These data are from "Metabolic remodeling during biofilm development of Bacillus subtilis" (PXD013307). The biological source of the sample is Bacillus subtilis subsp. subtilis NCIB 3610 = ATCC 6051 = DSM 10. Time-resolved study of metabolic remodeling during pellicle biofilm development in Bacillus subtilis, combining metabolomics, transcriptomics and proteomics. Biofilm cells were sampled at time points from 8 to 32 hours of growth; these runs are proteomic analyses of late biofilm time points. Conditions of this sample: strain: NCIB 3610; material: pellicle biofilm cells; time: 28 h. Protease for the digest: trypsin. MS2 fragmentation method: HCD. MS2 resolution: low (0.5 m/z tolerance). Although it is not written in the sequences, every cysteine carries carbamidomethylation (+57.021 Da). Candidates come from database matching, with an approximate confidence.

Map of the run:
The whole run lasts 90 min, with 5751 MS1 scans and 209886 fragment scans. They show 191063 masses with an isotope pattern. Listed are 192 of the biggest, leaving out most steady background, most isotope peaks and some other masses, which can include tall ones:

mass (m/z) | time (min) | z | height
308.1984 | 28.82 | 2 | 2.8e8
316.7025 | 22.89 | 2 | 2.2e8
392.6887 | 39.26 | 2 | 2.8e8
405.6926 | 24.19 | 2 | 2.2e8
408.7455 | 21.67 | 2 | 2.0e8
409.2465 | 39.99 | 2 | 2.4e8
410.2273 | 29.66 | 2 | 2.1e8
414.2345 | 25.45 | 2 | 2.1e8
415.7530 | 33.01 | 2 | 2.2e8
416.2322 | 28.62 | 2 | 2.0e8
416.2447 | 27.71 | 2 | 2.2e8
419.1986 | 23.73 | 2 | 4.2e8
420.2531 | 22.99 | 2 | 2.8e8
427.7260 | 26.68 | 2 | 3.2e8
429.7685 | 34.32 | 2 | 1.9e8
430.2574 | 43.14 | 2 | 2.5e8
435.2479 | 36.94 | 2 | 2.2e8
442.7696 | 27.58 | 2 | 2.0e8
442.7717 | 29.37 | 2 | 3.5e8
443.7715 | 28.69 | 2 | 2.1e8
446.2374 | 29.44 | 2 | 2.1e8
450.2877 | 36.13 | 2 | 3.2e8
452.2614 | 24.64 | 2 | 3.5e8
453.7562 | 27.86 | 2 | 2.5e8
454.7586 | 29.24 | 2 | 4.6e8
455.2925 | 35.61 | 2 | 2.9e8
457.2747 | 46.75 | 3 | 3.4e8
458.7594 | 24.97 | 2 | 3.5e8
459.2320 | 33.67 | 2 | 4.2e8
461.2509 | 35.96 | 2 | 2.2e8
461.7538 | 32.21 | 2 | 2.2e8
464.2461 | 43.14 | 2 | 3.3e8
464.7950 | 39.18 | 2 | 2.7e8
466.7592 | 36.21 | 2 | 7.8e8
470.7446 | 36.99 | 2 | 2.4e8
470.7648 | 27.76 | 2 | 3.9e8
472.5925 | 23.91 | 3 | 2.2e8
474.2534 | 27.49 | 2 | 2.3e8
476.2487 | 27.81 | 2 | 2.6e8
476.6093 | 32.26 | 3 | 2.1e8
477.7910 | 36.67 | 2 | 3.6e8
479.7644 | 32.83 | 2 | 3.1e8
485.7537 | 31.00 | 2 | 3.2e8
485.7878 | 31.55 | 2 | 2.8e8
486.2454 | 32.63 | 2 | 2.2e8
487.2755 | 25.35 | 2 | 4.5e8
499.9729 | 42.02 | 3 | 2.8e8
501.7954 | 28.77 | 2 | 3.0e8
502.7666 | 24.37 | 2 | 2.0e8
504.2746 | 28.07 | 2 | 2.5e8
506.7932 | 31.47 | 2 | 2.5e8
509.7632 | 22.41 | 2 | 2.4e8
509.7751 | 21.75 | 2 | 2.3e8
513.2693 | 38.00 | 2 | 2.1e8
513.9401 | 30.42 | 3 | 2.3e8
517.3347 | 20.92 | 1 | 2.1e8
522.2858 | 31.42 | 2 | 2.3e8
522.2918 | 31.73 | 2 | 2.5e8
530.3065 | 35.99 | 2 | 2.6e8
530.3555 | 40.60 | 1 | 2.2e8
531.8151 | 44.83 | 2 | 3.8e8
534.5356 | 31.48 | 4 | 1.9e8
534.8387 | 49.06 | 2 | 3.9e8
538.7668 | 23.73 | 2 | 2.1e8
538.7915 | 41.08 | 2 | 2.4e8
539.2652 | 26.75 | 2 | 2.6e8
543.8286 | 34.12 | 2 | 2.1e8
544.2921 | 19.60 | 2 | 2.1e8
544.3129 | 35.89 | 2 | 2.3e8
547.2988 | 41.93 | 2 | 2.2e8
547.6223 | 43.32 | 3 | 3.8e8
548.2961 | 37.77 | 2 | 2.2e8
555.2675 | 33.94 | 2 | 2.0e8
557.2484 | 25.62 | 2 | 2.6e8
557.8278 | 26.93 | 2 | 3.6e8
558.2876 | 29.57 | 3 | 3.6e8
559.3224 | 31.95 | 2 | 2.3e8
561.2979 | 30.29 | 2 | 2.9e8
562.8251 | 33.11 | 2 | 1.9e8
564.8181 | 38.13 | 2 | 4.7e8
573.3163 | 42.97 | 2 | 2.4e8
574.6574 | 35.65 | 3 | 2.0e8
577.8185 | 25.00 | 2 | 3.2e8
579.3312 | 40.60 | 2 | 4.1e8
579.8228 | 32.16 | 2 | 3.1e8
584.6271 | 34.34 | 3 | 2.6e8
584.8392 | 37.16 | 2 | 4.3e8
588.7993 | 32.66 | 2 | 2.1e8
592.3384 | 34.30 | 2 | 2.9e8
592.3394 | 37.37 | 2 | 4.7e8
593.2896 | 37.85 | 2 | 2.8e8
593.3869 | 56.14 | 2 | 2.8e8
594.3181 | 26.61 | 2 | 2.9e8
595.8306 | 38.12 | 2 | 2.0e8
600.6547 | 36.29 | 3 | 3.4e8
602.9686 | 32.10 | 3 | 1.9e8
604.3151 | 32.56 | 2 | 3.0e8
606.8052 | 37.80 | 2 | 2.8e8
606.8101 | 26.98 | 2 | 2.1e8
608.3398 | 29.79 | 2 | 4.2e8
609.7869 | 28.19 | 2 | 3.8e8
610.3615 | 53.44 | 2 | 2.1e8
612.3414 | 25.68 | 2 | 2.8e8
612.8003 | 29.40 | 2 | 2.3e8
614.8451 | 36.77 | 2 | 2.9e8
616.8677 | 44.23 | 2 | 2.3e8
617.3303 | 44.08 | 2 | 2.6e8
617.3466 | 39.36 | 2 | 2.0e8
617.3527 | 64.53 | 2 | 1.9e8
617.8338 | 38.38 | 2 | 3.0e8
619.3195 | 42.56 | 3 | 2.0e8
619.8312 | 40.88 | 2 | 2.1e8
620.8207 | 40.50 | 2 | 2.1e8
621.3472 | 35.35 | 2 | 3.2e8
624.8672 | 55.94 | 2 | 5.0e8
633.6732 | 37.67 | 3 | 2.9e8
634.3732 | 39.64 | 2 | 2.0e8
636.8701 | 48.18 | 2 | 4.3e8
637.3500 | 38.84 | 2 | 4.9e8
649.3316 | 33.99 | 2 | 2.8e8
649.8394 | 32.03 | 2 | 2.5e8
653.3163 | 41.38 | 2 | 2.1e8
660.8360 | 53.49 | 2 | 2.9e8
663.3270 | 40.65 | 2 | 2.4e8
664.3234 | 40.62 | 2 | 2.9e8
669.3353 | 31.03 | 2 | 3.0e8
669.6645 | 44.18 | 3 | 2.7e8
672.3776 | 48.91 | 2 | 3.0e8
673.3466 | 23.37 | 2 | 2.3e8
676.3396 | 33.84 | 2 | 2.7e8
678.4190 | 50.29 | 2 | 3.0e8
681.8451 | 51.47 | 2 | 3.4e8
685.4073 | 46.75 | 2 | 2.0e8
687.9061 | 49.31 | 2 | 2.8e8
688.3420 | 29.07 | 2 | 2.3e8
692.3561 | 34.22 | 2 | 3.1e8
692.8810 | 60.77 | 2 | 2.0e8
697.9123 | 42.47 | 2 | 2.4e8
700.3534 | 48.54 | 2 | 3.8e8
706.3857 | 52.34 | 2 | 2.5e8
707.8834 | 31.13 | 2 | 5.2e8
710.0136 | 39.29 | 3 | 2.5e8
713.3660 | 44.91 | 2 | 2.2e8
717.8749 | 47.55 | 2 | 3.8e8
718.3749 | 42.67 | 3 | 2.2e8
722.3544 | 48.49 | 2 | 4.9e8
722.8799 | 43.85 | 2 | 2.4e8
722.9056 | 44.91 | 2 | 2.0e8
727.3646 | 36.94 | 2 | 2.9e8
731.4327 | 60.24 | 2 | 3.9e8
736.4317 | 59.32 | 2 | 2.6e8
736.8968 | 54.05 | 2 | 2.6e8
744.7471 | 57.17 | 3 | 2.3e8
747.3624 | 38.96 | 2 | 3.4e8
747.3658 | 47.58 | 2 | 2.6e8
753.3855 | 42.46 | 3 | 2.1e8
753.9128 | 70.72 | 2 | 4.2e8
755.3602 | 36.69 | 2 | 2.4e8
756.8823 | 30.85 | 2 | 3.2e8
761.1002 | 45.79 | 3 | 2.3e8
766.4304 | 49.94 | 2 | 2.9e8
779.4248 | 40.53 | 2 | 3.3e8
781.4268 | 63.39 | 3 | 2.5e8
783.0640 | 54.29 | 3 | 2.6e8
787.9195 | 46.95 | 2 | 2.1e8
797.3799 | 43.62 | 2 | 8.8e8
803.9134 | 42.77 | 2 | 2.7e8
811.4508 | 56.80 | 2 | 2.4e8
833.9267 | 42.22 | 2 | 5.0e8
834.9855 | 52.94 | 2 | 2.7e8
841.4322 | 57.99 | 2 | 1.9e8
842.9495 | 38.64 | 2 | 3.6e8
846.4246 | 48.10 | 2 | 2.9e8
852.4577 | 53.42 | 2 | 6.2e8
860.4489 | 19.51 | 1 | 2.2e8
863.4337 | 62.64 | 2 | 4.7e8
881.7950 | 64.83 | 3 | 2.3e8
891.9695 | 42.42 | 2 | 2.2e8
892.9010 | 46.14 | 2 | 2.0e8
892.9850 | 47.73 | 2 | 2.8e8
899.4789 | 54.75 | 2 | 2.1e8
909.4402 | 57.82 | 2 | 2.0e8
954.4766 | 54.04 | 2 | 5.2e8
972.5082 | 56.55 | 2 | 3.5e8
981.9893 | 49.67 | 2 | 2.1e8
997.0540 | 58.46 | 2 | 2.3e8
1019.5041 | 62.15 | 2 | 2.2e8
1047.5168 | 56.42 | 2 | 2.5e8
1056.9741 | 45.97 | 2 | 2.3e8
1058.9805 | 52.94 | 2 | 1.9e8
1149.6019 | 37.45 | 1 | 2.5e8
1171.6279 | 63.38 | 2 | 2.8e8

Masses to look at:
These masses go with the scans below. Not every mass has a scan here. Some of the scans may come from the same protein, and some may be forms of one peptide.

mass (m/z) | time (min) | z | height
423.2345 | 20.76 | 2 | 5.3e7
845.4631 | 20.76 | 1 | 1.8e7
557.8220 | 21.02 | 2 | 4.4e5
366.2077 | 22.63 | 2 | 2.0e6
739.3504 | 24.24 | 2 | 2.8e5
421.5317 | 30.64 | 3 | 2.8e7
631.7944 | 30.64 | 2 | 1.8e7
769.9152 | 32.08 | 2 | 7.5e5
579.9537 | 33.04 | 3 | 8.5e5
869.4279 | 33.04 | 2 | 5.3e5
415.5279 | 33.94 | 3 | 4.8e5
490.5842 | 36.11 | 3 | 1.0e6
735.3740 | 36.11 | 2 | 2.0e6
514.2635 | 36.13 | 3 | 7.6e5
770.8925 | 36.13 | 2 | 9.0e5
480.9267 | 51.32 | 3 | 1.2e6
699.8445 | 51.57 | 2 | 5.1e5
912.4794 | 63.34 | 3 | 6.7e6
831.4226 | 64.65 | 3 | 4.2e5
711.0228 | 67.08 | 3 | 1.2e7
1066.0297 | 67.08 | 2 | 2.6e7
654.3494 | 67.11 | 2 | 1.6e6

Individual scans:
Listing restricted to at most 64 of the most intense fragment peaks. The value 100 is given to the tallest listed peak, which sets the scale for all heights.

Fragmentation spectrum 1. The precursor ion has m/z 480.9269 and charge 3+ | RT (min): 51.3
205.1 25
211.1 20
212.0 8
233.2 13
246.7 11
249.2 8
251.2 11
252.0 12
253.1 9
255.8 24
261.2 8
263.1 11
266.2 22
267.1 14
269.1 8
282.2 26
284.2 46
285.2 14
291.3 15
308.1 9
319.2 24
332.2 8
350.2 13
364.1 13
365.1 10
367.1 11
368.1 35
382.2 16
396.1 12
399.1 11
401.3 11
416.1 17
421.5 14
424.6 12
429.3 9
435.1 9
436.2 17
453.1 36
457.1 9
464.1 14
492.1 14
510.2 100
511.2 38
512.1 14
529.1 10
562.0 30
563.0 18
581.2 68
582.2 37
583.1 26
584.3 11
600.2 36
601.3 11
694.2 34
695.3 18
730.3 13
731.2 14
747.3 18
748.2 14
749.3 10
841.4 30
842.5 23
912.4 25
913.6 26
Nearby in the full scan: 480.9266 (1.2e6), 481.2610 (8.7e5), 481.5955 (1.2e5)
Candidate: FGNPLAFLAPEHK
Estimated confidence: high
Explained peaks:
b2: 205.1
y2: 284.2
b3: 319.2
y3-NH3: 396.1
b4-NH3: 399.1
b4: 416.1
y4: 510.2
y4 13C: 511.2
b5: 529.1
y10^2: 562.0
y5: 581.2
b6: 600.2
b6 13C: 601.3
y6: 694.2
y6 13C: 695.3
b7: 747.3
y7: 841.4
y8: 912.4

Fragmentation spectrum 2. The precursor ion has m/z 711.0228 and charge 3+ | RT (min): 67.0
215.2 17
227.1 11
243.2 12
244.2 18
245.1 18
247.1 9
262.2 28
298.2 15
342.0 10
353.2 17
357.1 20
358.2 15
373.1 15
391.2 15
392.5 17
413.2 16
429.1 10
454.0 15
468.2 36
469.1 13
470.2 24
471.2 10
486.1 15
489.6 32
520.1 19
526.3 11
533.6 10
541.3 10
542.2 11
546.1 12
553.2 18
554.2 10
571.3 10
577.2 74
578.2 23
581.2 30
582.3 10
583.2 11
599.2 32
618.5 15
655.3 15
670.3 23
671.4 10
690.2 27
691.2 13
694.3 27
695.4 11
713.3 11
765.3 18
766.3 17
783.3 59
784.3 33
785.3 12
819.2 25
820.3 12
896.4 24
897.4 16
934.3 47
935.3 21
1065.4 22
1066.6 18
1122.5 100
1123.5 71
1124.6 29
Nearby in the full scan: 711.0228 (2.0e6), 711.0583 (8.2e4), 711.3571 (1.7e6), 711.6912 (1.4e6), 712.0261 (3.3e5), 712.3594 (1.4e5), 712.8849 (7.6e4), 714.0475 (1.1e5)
Candidate: ELQDIIAILGMDELGEEDK
Estimated confidence: high
Explained peaks:
a2: 215.2
b2: 243.2
y2: 262.2
b3-H2O: 353.2
y3-H2O: 373.1
y3: 391.2
b4-H2O or y8^2: 468.2
b4: 486.1
y4: 520.1
y9^2 or b10^2: 533.6
a5: 571.3
y5: 577.2
y5 13C: 578.2
b5-H2O: 581.2
b5 or b11^2: 599.2
y11^2: 618.5
y6: 690.2
y6 13C: 691.2
b6-H2O: 694.3
b6-H2O 13C: 695.4
b7-H2O: 765.3
b7: 783.3
b7 13C: 784.3
y7: 819.2
y7 13C: 820.3
b8: 896.4
b8 13C: 897.4
y8: 934.3
y8 13C: 935.3
y9: 1065.4
y10: 1122.5
y10 13C: 1123.5

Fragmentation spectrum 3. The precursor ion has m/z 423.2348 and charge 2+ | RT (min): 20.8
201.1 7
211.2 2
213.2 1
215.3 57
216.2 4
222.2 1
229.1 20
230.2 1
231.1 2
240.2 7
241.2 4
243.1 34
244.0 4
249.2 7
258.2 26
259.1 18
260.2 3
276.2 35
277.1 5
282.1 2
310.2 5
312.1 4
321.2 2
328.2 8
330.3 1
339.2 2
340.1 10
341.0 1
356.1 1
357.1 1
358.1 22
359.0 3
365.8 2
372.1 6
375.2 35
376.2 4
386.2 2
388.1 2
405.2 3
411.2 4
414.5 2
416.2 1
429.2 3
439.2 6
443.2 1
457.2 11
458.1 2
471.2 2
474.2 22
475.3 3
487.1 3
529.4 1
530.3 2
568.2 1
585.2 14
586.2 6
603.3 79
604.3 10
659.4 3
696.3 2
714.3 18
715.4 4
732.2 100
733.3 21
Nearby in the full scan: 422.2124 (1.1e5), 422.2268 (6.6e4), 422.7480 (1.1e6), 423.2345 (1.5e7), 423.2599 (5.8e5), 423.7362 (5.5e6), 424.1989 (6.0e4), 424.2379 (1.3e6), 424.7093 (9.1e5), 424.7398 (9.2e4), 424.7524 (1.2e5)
Candidate: IEEVVEK
Estimated confidence: high
Explained peaks:
a2: 215.3
b2: 243.1
y2-H2O: 258.2
y2: 276.2
b3: 372.1
y3: 375.2
y3 13C: 376.2
y4-NH3: 457.2
y4-NH3 13C: 458.1
b4: 471.2
y4: 474.2
y4 13C: 475.3
y5-H2O: 585.2
y5: 603.3
y5 13C: 604.3
y6-H2O: 714.3
y6: 732.2
y6 13C: 733.3

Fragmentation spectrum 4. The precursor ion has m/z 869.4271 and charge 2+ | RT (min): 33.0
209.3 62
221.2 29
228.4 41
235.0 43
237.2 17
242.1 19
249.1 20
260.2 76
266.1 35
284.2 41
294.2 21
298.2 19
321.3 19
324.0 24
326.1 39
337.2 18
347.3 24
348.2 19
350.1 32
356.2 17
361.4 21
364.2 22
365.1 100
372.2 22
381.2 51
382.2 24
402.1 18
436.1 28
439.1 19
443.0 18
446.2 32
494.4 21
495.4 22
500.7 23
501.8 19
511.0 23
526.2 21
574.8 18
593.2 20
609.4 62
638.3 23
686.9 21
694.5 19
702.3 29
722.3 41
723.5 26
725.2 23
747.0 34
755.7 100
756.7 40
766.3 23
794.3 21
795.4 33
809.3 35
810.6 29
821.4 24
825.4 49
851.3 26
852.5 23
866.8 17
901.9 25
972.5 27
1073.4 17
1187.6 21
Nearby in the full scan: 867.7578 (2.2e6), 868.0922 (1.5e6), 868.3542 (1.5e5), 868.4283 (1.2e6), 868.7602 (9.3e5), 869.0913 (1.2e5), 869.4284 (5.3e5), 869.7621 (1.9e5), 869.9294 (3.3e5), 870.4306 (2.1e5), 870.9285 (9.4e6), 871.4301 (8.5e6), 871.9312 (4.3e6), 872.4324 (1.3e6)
Candidate: VQHADNTYSIYGELK
Estimated confidence: high
Explained peaks:
y2-H2O: 242.1
y2: 260.2
a3: 337.2
b3: 365.1
y3-NH3: 372.2
b4: 436.1
y4: 446.2
y5: 609.4
y6: 722.3
y13^2: 755.7
b7: 766.3
y7: 809.3
y8: 972.5
y9: 1073.4
y10: 1187.6

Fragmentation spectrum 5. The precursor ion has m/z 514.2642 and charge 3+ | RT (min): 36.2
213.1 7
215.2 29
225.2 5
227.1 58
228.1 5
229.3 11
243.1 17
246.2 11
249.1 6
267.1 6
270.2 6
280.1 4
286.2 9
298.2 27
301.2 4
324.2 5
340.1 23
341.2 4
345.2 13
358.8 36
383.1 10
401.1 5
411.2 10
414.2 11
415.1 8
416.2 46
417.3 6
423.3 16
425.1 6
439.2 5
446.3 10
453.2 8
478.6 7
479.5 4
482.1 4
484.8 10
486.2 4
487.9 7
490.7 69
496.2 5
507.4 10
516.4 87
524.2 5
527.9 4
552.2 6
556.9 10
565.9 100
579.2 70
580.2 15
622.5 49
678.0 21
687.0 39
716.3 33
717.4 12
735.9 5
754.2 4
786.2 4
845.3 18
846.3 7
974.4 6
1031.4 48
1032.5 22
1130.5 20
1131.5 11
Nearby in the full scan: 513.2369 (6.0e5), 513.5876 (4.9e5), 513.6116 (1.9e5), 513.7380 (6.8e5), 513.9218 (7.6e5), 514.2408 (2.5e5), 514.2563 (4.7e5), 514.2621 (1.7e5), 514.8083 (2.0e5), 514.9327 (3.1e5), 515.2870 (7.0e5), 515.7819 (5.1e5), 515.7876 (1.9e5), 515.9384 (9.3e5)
Candidate: APEIVGEEHYAVAR
Estimated confidence: high
Explained peaks:
y2: 246.2
b3-H2O: 280.1
b3: 298.2
b7-H2O^2 or b7-NH3^2: 340.1
y3: 345.2
y6^2: 358.8
a4: 383.1
b4: 411.2
y7-H2O^2: 414.2
y4: 416.2
y4 13C: 417.3
y7^2: 423.3
y8^2: 487.9
y13^3: 490.7
y9-H2O^2: 507.4
y9^2: 516.4
y10-H2O^2: 556.9
y10^2: 565.9
y5: 579.2
y5 13C: 580.2
y11^2: 622.5
y12-H2O^2: 678.0
y12^2: 687.0
y6: 716.3
y6 13C: 717.4
y7: 845.3
y7 13C: 846.3
y8: 974.4
y9: 1031.4
y9 13C: 1032.5
y10: 1130.5
y10 13C: 1131.5

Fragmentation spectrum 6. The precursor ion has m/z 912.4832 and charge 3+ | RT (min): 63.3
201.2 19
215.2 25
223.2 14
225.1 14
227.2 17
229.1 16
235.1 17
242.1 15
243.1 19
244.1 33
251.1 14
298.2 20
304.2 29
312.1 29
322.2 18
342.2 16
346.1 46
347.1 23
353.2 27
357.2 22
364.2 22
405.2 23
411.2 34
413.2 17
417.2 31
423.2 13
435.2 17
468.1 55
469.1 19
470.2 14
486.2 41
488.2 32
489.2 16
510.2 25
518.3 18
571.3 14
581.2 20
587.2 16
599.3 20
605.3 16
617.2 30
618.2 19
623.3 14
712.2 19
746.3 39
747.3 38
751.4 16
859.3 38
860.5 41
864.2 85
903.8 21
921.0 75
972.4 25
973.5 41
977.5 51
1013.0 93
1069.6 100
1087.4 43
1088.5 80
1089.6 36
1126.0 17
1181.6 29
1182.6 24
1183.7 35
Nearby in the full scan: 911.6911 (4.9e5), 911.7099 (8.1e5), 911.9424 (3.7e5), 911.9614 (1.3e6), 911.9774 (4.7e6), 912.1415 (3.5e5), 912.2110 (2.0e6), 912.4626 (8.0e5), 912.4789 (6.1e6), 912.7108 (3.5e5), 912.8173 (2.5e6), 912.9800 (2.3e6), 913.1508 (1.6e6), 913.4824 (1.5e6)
Relative to scan 2, this peptide measures about 604.38 Da heavier. Shared peaks include scan 2's b2 and b4. Shifted by that mass: that scan's y5 to 1181.6 (y10 here).
Candidate: ELQDIIAILGMDELGEEDKLVVHR
Estimated confidence: fairly high
Explained peaks:
a2: 215.2
b2-H2O: 225.1
b2: 243.1
y2: 312.1
b3-H2O: 353.2
y3: 411.2
b4-H2O: 468.1
b4-H2O 13C: 469.1
b4: 486.2
y4: 510.2
a5: 571.3
b5-H2O: 581.2
b5: 599.3
y5-H2O: 605.3
y5: 623.3
y6: 751.4
y15^2: 864.2
y18^2: 1013.0
y20^2: 1126.0
y10: 1181.6
y10 13C: 1182.6

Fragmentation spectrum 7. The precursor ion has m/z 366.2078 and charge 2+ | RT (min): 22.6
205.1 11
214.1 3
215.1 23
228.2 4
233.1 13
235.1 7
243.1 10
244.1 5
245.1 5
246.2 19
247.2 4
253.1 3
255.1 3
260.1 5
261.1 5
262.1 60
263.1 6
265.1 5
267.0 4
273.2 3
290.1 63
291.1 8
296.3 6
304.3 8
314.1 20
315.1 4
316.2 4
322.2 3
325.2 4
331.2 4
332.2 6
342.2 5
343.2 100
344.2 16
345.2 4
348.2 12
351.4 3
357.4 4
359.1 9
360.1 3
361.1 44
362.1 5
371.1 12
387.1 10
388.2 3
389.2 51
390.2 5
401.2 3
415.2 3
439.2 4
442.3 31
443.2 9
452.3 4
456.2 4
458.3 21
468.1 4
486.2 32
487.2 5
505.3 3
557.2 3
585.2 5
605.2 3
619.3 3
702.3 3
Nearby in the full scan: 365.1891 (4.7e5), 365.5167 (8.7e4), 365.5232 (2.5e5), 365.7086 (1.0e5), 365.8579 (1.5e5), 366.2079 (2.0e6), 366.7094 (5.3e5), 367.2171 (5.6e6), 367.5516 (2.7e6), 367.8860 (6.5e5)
Candidate: GS[-18.0106]YVPVK
Estimated confidence: fairly high
Explained peaks:
y2-H2O: 228.2
y2: 246.2
a3: 262.1
b3: 290.1
y3-H2O: 325.2
y3: 343.2
b4-H2O: 371.1
b4: 389.2
b4 13C: 390.2
y4: 442.3
y4 13C: 443.2
b5: 486.2
b5 13C: 487.2

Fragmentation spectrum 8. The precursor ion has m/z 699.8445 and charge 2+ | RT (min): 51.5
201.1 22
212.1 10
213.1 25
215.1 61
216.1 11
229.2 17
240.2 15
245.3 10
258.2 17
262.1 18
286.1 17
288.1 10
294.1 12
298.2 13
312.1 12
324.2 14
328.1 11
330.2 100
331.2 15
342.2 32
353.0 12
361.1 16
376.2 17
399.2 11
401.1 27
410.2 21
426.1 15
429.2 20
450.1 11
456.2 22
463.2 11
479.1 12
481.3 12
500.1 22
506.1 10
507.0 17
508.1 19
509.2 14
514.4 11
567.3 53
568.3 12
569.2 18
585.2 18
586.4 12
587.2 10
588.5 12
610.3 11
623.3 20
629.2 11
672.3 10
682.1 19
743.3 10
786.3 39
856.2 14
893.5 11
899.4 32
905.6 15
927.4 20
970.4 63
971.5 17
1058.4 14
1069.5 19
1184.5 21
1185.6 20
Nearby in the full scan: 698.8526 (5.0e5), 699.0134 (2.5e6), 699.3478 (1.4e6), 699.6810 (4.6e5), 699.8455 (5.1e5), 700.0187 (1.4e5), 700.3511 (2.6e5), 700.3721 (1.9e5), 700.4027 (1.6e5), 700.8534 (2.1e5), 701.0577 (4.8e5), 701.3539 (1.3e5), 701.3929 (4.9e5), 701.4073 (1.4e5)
Candidate: DVDVALYDFVDK
Estimated confidence: high
Explained peaks:
b2: 215.1
y2: 262.1
b3-H2O: 312.1
b3: 330.2
y3: 361.1
a4: 401.1
b4: 429.2
y7^2: 450.1
b5: 500.1
y5: 623.3
y6: 786.3
y7: 899.4
y8: 970.4
y8 13C: 971.5
y9: 1069.5
y10: 1184.5

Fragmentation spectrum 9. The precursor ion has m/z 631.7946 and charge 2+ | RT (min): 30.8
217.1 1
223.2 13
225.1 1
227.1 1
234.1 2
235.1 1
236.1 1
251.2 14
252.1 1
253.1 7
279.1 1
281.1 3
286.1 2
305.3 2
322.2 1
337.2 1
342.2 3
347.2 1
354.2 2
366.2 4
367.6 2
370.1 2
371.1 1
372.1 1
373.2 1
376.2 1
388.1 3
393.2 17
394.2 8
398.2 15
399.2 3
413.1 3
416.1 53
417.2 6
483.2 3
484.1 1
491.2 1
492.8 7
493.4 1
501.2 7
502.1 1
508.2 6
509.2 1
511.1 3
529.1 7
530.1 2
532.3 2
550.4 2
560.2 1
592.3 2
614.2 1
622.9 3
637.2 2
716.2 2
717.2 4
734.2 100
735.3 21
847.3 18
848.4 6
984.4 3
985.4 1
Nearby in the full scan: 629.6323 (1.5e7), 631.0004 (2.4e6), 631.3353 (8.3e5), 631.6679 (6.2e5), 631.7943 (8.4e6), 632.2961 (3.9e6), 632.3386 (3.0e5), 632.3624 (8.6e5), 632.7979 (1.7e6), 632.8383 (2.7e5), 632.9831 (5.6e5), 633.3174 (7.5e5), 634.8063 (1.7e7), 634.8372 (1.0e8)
Candidate: YDHLPEDAFR
Estimated confidence: high
Explained peaks:
a2: 251.2
a3: 388.1
y3: 393.2
b3-H2O: 398.2
b3-H2O 13C: 399.2
b3: 416.1
b3 13C: 417.2
y8^2: 492.8
a4: 501.2
y4: 508.2
y4 13C: 509.2
b4-H2O: 511.1
b4: 529.1
b4 13C: 530.1
y9^2: 550.4
y5: 637.2
y6-H2O: 716.2
y6-NH3: 717.2
y6: 734.2
y6 13C: 735.3
y7: 847.3
y7 13C: 848.4
y8: 984.4
y8 13C: 985.4

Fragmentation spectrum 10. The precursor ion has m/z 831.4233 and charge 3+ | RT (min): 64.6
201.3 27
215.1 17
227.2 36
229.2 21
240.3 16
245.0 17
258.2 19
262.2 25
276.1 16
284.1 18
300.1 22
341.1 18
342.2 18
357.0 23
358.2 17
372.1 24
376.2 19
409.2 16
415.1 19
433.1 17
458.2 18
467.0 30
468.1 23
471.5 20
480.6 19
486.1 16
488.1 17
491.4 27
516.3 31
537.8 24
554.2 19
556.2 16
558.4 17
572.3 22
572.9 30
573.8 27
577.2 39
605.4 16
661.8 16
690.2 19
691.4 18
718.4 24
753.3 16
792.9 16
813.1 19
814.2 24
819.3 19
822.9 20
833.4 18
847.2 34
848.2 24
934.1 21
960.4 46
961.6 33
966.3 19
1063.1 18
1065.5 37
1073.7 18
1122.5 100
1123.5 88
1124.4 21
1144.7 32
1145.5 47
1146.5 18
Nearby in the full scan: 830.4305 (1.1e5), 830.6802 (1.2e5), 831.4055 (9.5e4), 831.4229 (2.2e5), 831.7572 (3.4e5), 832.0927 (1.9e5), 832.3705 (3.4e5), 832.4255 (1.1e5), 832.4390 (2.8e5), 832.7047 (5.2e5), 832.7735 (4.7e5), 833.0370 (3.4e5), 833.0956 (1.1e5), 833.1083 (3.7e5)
Compared with scan 2, this peptide measures about 361.20 Da heavier. Shared peaks include that scan's y2, y5, y7, y9 and y10. Shifted by that mass: scan 2's b7 to 1144.7 (b9 here).
Candidate: YK[+70.0419]ELQDIIAILGMDELGEEDK
Estimated confidence: medium
Explained peaks:
y2: 262.2
b3: 491.4
b9^2: 572.9
y5: 577.2
y7: 819.3
b7: 960.4
b7 13C: 961.6
y9: 1065.5
b8: 1073.7
y10: 1122.5
y10 13C: 1123.5
b9: 1144.7

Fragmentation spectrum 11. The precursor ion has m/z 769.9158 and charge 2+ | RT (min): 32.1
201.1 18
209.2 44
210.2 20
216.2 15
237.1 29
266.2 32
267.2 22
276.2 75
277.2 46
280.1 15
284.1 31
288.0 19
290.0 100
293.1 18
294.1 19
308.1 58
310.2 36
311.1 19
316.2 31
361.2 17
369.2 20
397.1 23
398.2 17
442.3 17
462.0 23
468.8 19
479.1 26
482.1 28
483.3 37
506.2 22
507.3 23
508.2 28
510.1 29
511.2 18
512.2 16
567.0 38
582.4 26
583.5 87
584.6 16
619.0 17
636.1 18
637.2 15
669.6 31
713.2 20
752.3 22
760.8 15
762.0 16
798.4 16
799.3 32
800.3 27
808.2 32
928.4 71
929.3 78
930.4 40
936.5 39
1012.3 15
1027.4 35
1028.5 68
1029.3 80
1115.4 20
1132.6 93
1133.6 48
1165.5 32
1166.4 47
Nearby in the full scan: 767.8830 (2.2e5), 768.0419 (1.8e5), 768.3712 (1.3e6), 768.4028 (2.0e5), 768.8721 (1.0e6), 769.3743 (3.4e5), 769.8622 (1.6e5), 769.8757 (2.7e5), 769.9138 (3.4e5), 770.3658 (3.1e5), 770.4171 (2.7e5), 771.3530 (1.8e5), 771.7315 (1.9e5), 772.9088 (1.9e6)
Candidate: GSYVPVKETVQGFK
Estimated confidence: fairly high
Explained peaks:
y2-H2O: 276.2
a3: 280.1
b3-H2O: 290.0
y2: 294.1
b3: 308.1
y8^2: 468.8
y4: 479.1
y10^2: 567.0
precursor-H2O^2: 760.8
y7: 808.2
y8: 936.5
y10: 1132.6
y10 13C: 1133.6

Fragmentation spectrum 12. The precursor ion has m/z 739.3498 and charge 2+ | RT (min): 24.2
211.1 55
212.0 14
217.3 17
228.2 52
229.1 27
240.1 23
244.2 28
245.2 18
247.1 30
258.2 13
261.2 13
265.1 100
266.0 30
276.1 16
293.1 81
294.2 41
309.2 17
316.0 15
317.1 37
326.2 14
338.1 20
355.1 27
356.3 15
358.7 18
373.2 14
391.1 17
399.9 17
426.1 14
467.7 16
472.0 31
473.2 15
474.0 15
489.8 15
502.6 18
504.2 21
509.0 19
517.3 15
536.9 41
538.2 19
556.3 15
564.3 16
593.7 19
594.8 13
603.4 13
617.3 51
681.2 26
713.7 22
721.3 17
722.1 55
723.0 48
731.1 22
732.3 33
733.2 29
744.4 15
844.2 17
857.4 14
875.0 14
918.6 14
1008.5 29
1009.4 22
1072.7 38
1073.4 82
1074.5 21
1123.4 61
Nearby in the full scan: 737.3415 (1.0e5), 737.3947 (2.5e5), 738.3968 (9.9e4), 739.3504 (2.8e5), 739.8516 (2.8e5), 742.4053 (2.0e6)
Candidate: VQQDFQDNGEGIK
Estimated confidence: high
Explained peaks:
b2-NH3: 211.1
b2: 228.2
y6^2: 309.2
y3: 317.1
b3-H2O: 338.1
y9^2: 504.2
y6: 617.3
y7: 732.3

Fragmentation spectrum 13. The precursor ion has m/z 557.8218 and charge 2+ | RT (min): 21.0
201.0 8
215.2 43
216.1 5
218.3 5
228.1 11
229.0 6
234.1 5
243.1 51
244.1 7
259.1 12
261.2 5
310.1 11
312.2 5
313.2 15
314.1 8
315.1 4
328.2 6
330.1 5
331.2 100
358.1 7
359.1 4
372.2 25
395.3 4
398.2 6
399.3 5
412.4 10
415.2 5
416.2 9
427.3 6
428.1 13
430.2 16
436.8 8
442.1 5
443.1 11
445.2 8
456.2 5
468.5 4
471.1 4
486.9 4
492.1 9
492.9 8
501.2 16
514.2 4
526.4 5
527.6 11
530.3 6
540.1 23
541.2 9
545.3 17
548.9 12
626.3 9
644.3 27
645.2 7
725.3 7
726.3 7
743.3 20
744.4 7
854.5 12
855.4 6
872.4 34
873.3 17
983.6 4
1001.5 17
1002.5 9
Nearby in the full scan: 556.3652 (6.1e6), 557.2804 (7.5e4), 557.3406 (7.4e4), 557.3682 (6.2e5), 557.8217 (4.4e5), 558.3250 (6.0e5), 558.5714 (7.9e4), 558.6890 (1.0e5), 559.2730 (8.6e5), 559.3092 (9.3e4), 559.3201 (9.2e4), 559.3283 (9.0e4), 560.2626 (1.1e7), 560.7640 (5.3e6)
Relative to scan 3, the neutral mass is about 269.17 Da heavier. The peaks in common include scan 3's b2 and b4. Shifted by that mass: that scan's y2 to 545.3 (y4 here), y3 to 644.3 (y5 here), y4 to 743.3 (y6 here), y5 to 872.4 (y7 here), y6 to 1001.5 (y8 here).
Candidate: IEEVVEK[+70.0419]AK
Estimated confidence: fairly high
Explained peaks:
y2-NH3: 201.0
a2: 215.2
b2: 243.1
b3 or y6^2: 372.2
y3-H2O: 398.2
y3: 416.2
y7^2: 436.8
b4: 471.1
y8^2: 501.2
y4: 545.3
precursor-H2O^2: 548.9
y5-H2O: 626.3
y5: 644.3
y5 13C: 645.2
y6: 743.3
y6 13C: 744.4
y7-H2O: 854.5
y7: 872.4
y7 13C: 873.3
y8-H2O: 983.6
y8: 1001.5
y8 13C: 1002.5

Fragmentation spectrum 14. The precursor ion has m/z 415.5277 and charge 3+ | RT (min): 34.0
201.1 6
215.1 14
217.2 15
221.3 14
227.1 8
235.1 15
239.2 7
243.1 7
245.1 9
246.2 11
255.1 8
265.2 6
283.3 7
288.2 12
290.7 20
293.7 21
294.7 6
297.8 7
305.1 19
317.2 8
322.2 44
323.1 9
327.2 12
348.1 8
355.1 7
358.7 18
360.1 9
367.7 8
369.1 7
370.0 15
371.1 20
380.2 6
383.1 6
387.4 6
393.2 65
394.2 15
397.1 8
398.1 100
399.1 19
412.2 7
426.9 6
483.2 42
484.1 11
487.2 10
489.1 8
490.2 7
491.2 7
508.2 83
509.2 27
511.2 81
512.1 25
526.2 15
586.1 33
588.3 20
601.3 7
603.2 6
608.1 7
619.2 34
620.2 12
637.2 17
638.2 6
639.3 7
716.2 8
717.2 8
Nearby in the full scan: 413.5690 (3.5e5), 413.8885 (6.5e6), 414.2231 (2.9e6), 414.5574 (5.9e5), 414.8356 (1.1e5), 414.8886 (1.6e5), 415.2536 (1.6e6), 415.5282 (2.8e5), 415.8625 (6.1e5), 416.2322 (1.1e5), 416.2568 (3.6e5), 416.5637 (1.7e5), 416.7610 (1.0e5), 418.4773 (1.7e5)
Against scan 9, the neutral mass is about 18.01 Da lighter. The peaks in common include that scan's y3, y4 and y5. Shifted by that mass: scan 9's b3 to 398.1, b4 to 511.2.
Candidate: YD[-18.0106]HLPEDAFR
Estimated confidence: medium
Close rivals: YDHLPE[-18.0106]DAFR, very low
Explained peaks (top candidate):
b2-H2O: 243.1
y2-NH3 or b5^2: 305.1
y2: 322.2
b6-H2O^2: 360.1
y6^2: 367.7
b6^2: 369.1
a3: 370.0
y3: 393.2
y3 13C: 394.2
b3: 398.1
b3 13C: 399.1
y4-NH3: 491.2
y4: 508.2
y4 13C: 509.2
b4: 511.2
b4 13C: 512.1
y5: 637.2
y5 13C: 638.2

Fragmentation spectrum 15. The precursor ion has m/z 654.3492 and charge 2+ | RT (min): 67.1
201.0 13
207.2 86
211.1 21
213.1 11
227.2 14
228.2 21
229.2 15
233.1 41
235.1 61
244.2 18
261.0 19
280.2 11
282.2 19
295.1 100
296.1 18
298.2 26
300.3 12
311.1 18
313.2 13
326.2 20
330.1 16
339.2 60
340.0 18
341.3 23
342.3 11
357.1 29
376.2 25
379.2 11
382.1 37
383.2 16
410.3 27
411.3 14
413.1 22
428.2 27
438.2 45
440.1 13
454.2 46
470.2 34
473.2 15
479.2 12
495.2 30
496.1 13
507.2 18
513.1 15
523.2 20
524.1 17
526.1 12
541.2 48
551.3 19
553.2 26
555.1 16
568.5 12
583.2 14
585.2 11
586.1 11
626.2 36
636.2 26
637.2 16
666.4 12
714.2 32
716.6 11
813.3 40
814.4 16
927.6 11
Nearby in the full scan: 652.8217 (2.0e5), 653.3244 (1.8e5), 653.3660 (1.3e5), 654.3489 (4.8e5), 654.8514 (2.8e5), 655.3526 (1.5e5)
Candidate: FIDPIQVISFE
Estimated confidence: high
Explained peaks:
a2: 233.1
b2: 261.0
y2: 295.1
b3: 376.2
y3: 382.1
b4: 473.2
y4: 495.2
y4 13C: 496.1
b6: 714.2
b7: 813.3
b7 13C: 814.4

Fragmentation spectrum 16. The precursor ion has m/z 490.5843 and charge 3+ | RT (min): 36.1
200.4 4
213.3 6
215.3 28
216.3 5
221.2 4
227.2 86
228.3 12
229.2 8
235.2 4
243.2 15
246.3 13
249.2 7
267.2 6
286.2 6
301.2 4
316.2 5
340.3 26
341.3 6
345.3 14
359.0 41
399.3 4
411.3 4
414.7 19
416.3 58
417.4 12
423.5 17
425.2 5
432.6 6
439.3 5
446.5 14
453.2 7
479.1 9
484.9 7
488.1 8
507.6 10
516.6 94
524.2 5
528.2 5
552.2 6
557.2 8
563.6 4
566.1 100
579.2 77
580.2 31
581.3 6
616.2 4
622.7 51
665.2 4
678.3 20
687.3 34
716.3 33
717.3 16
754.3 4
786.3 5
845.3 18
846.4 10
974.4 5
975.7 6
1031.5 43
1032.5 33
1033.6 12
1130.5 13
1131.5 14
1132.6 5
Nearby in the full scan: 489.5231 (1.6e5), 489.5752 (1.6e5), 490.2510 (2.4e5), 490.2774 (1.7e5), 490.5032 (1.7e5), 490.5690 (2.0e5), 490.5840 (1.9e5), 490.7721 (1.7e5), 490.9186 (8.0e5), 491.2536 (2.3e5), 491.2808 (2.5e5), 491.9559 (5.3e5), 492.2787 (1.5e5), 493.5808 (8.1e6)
Against scan 5, this peptide measures about 71.04 Da lighter. The two peak together, so the shorter may have broken off the longer in the ion source. Shared peaks include that scan's y8, y8^2, y9, y9^2, y10, y10^2, y11^2 and y12^2. Shifted by that mass: that scan's b3 to 227.2 (b2 here), b4 to 340.3 (b3 here).
Candidate: PEIVGEEHYAVAR
Estimated confidence: high
Explained peaks:
b2: 227.2
y2: 246.3
b3: 340.3
y3: 345.3
y6^2: 359.0
y4-NH3: 399.3
a4: 411.3
y4: 416.3
y4 13C: 417.4
y7^2: 423.5
b4: 439.3
b8^2: 446.5
precursor-H2O^3: 484.9
y8^2: 488.1
y9^2: 516.6
b10^2: 563.6
y10^2: 566.1
y5: 579.2
y5 13C: 580.2
y11^2: 622.7
y12^2: 687.3
y6: 716.3
y6 13C: 717.3
b7: 754.3
y7: 845.3
y7 13C: 846.4
y8: 974.4
y9: 1031.5
y9 13C: 1032.5
y10: 1130.5

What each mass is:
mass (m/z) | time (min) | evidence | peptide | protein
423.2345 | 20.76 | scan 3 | IEEVVEK | atpD
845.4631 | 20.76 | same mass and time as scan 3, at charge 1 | IEEVVEK | atpD
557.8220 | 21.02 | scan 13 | IEEVVEK[+70.0419]AK | atpD
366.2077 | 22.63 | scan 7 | GS[-18.0106]YVPVK | atpD
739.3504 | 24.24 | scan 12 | VQQDFQDNGEGIK | spoIVFA
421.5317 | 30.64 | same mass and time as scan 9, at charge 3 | YDHLPEDAFR | atpD
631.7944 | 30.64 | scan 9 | YDHLPEDAFR | atpD
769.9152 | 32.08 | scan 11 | GSYVPVKETVQGFK | atpD
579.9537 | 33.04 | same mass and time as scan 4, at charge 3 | VQHADNTYSIYGELK | spoIVFA
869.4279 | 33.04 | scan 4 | VQHADNTYSIYGELK | spoIVFA
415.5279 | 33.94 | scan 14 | YD[-18.0106]HLPEDAFR (site uncertain) | atpD
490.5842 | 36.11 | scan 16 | PEIVGEEHYAVAR | atpD
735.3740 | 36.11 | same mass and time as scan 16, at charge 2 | PEIVGEEHYAVAR | atpD
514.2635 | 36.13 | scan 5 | APEIVGEEHYAVAR | atpD
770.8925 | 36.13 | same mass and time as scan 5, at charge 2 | APEIVGEEHYAVAR | atpD
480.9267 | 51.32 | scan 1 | FGNPLAFLAPEHK | spoIVFA
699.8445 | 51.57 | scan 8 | DVDVALYDFVDK | spoIVFA
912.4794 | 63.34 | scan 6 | ELQDIIAILGMDELGEEDKLVVHR | atpD
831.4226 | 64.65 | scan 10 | YK[+70.0419]ELQDIIAILGMDELGEEDK (uncertain) | atpD, if the peptide is right
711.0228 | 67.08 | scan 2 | ELQDIIAILGMDELGEEDK | atpD
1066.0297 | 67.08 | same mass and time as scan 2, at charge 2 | ELQDIIAILGMDELGEEDK | atpD
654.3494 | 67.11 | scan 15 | FIDPIQVISFE | spoIVFA

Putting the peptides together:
- Scans 1, 4, 8, 12 and 15: 5 peptides of Stage IV sporulation protein FA (spoIVFA, P26936). These scans cover residues 126-138, 158-170, 201-227 and 254-264 of its 264 residues.
- Scans 2, 3, 5, 6, 7, 9, 11, 13, 14 and 16: 9 peptides of ATP synthase subunit beta (atpD, P37809). These scans cover residues 355-368, 379-402, 425-438, 445-454 and 459-467 of its 473 residues. Scan 10 may belong here too.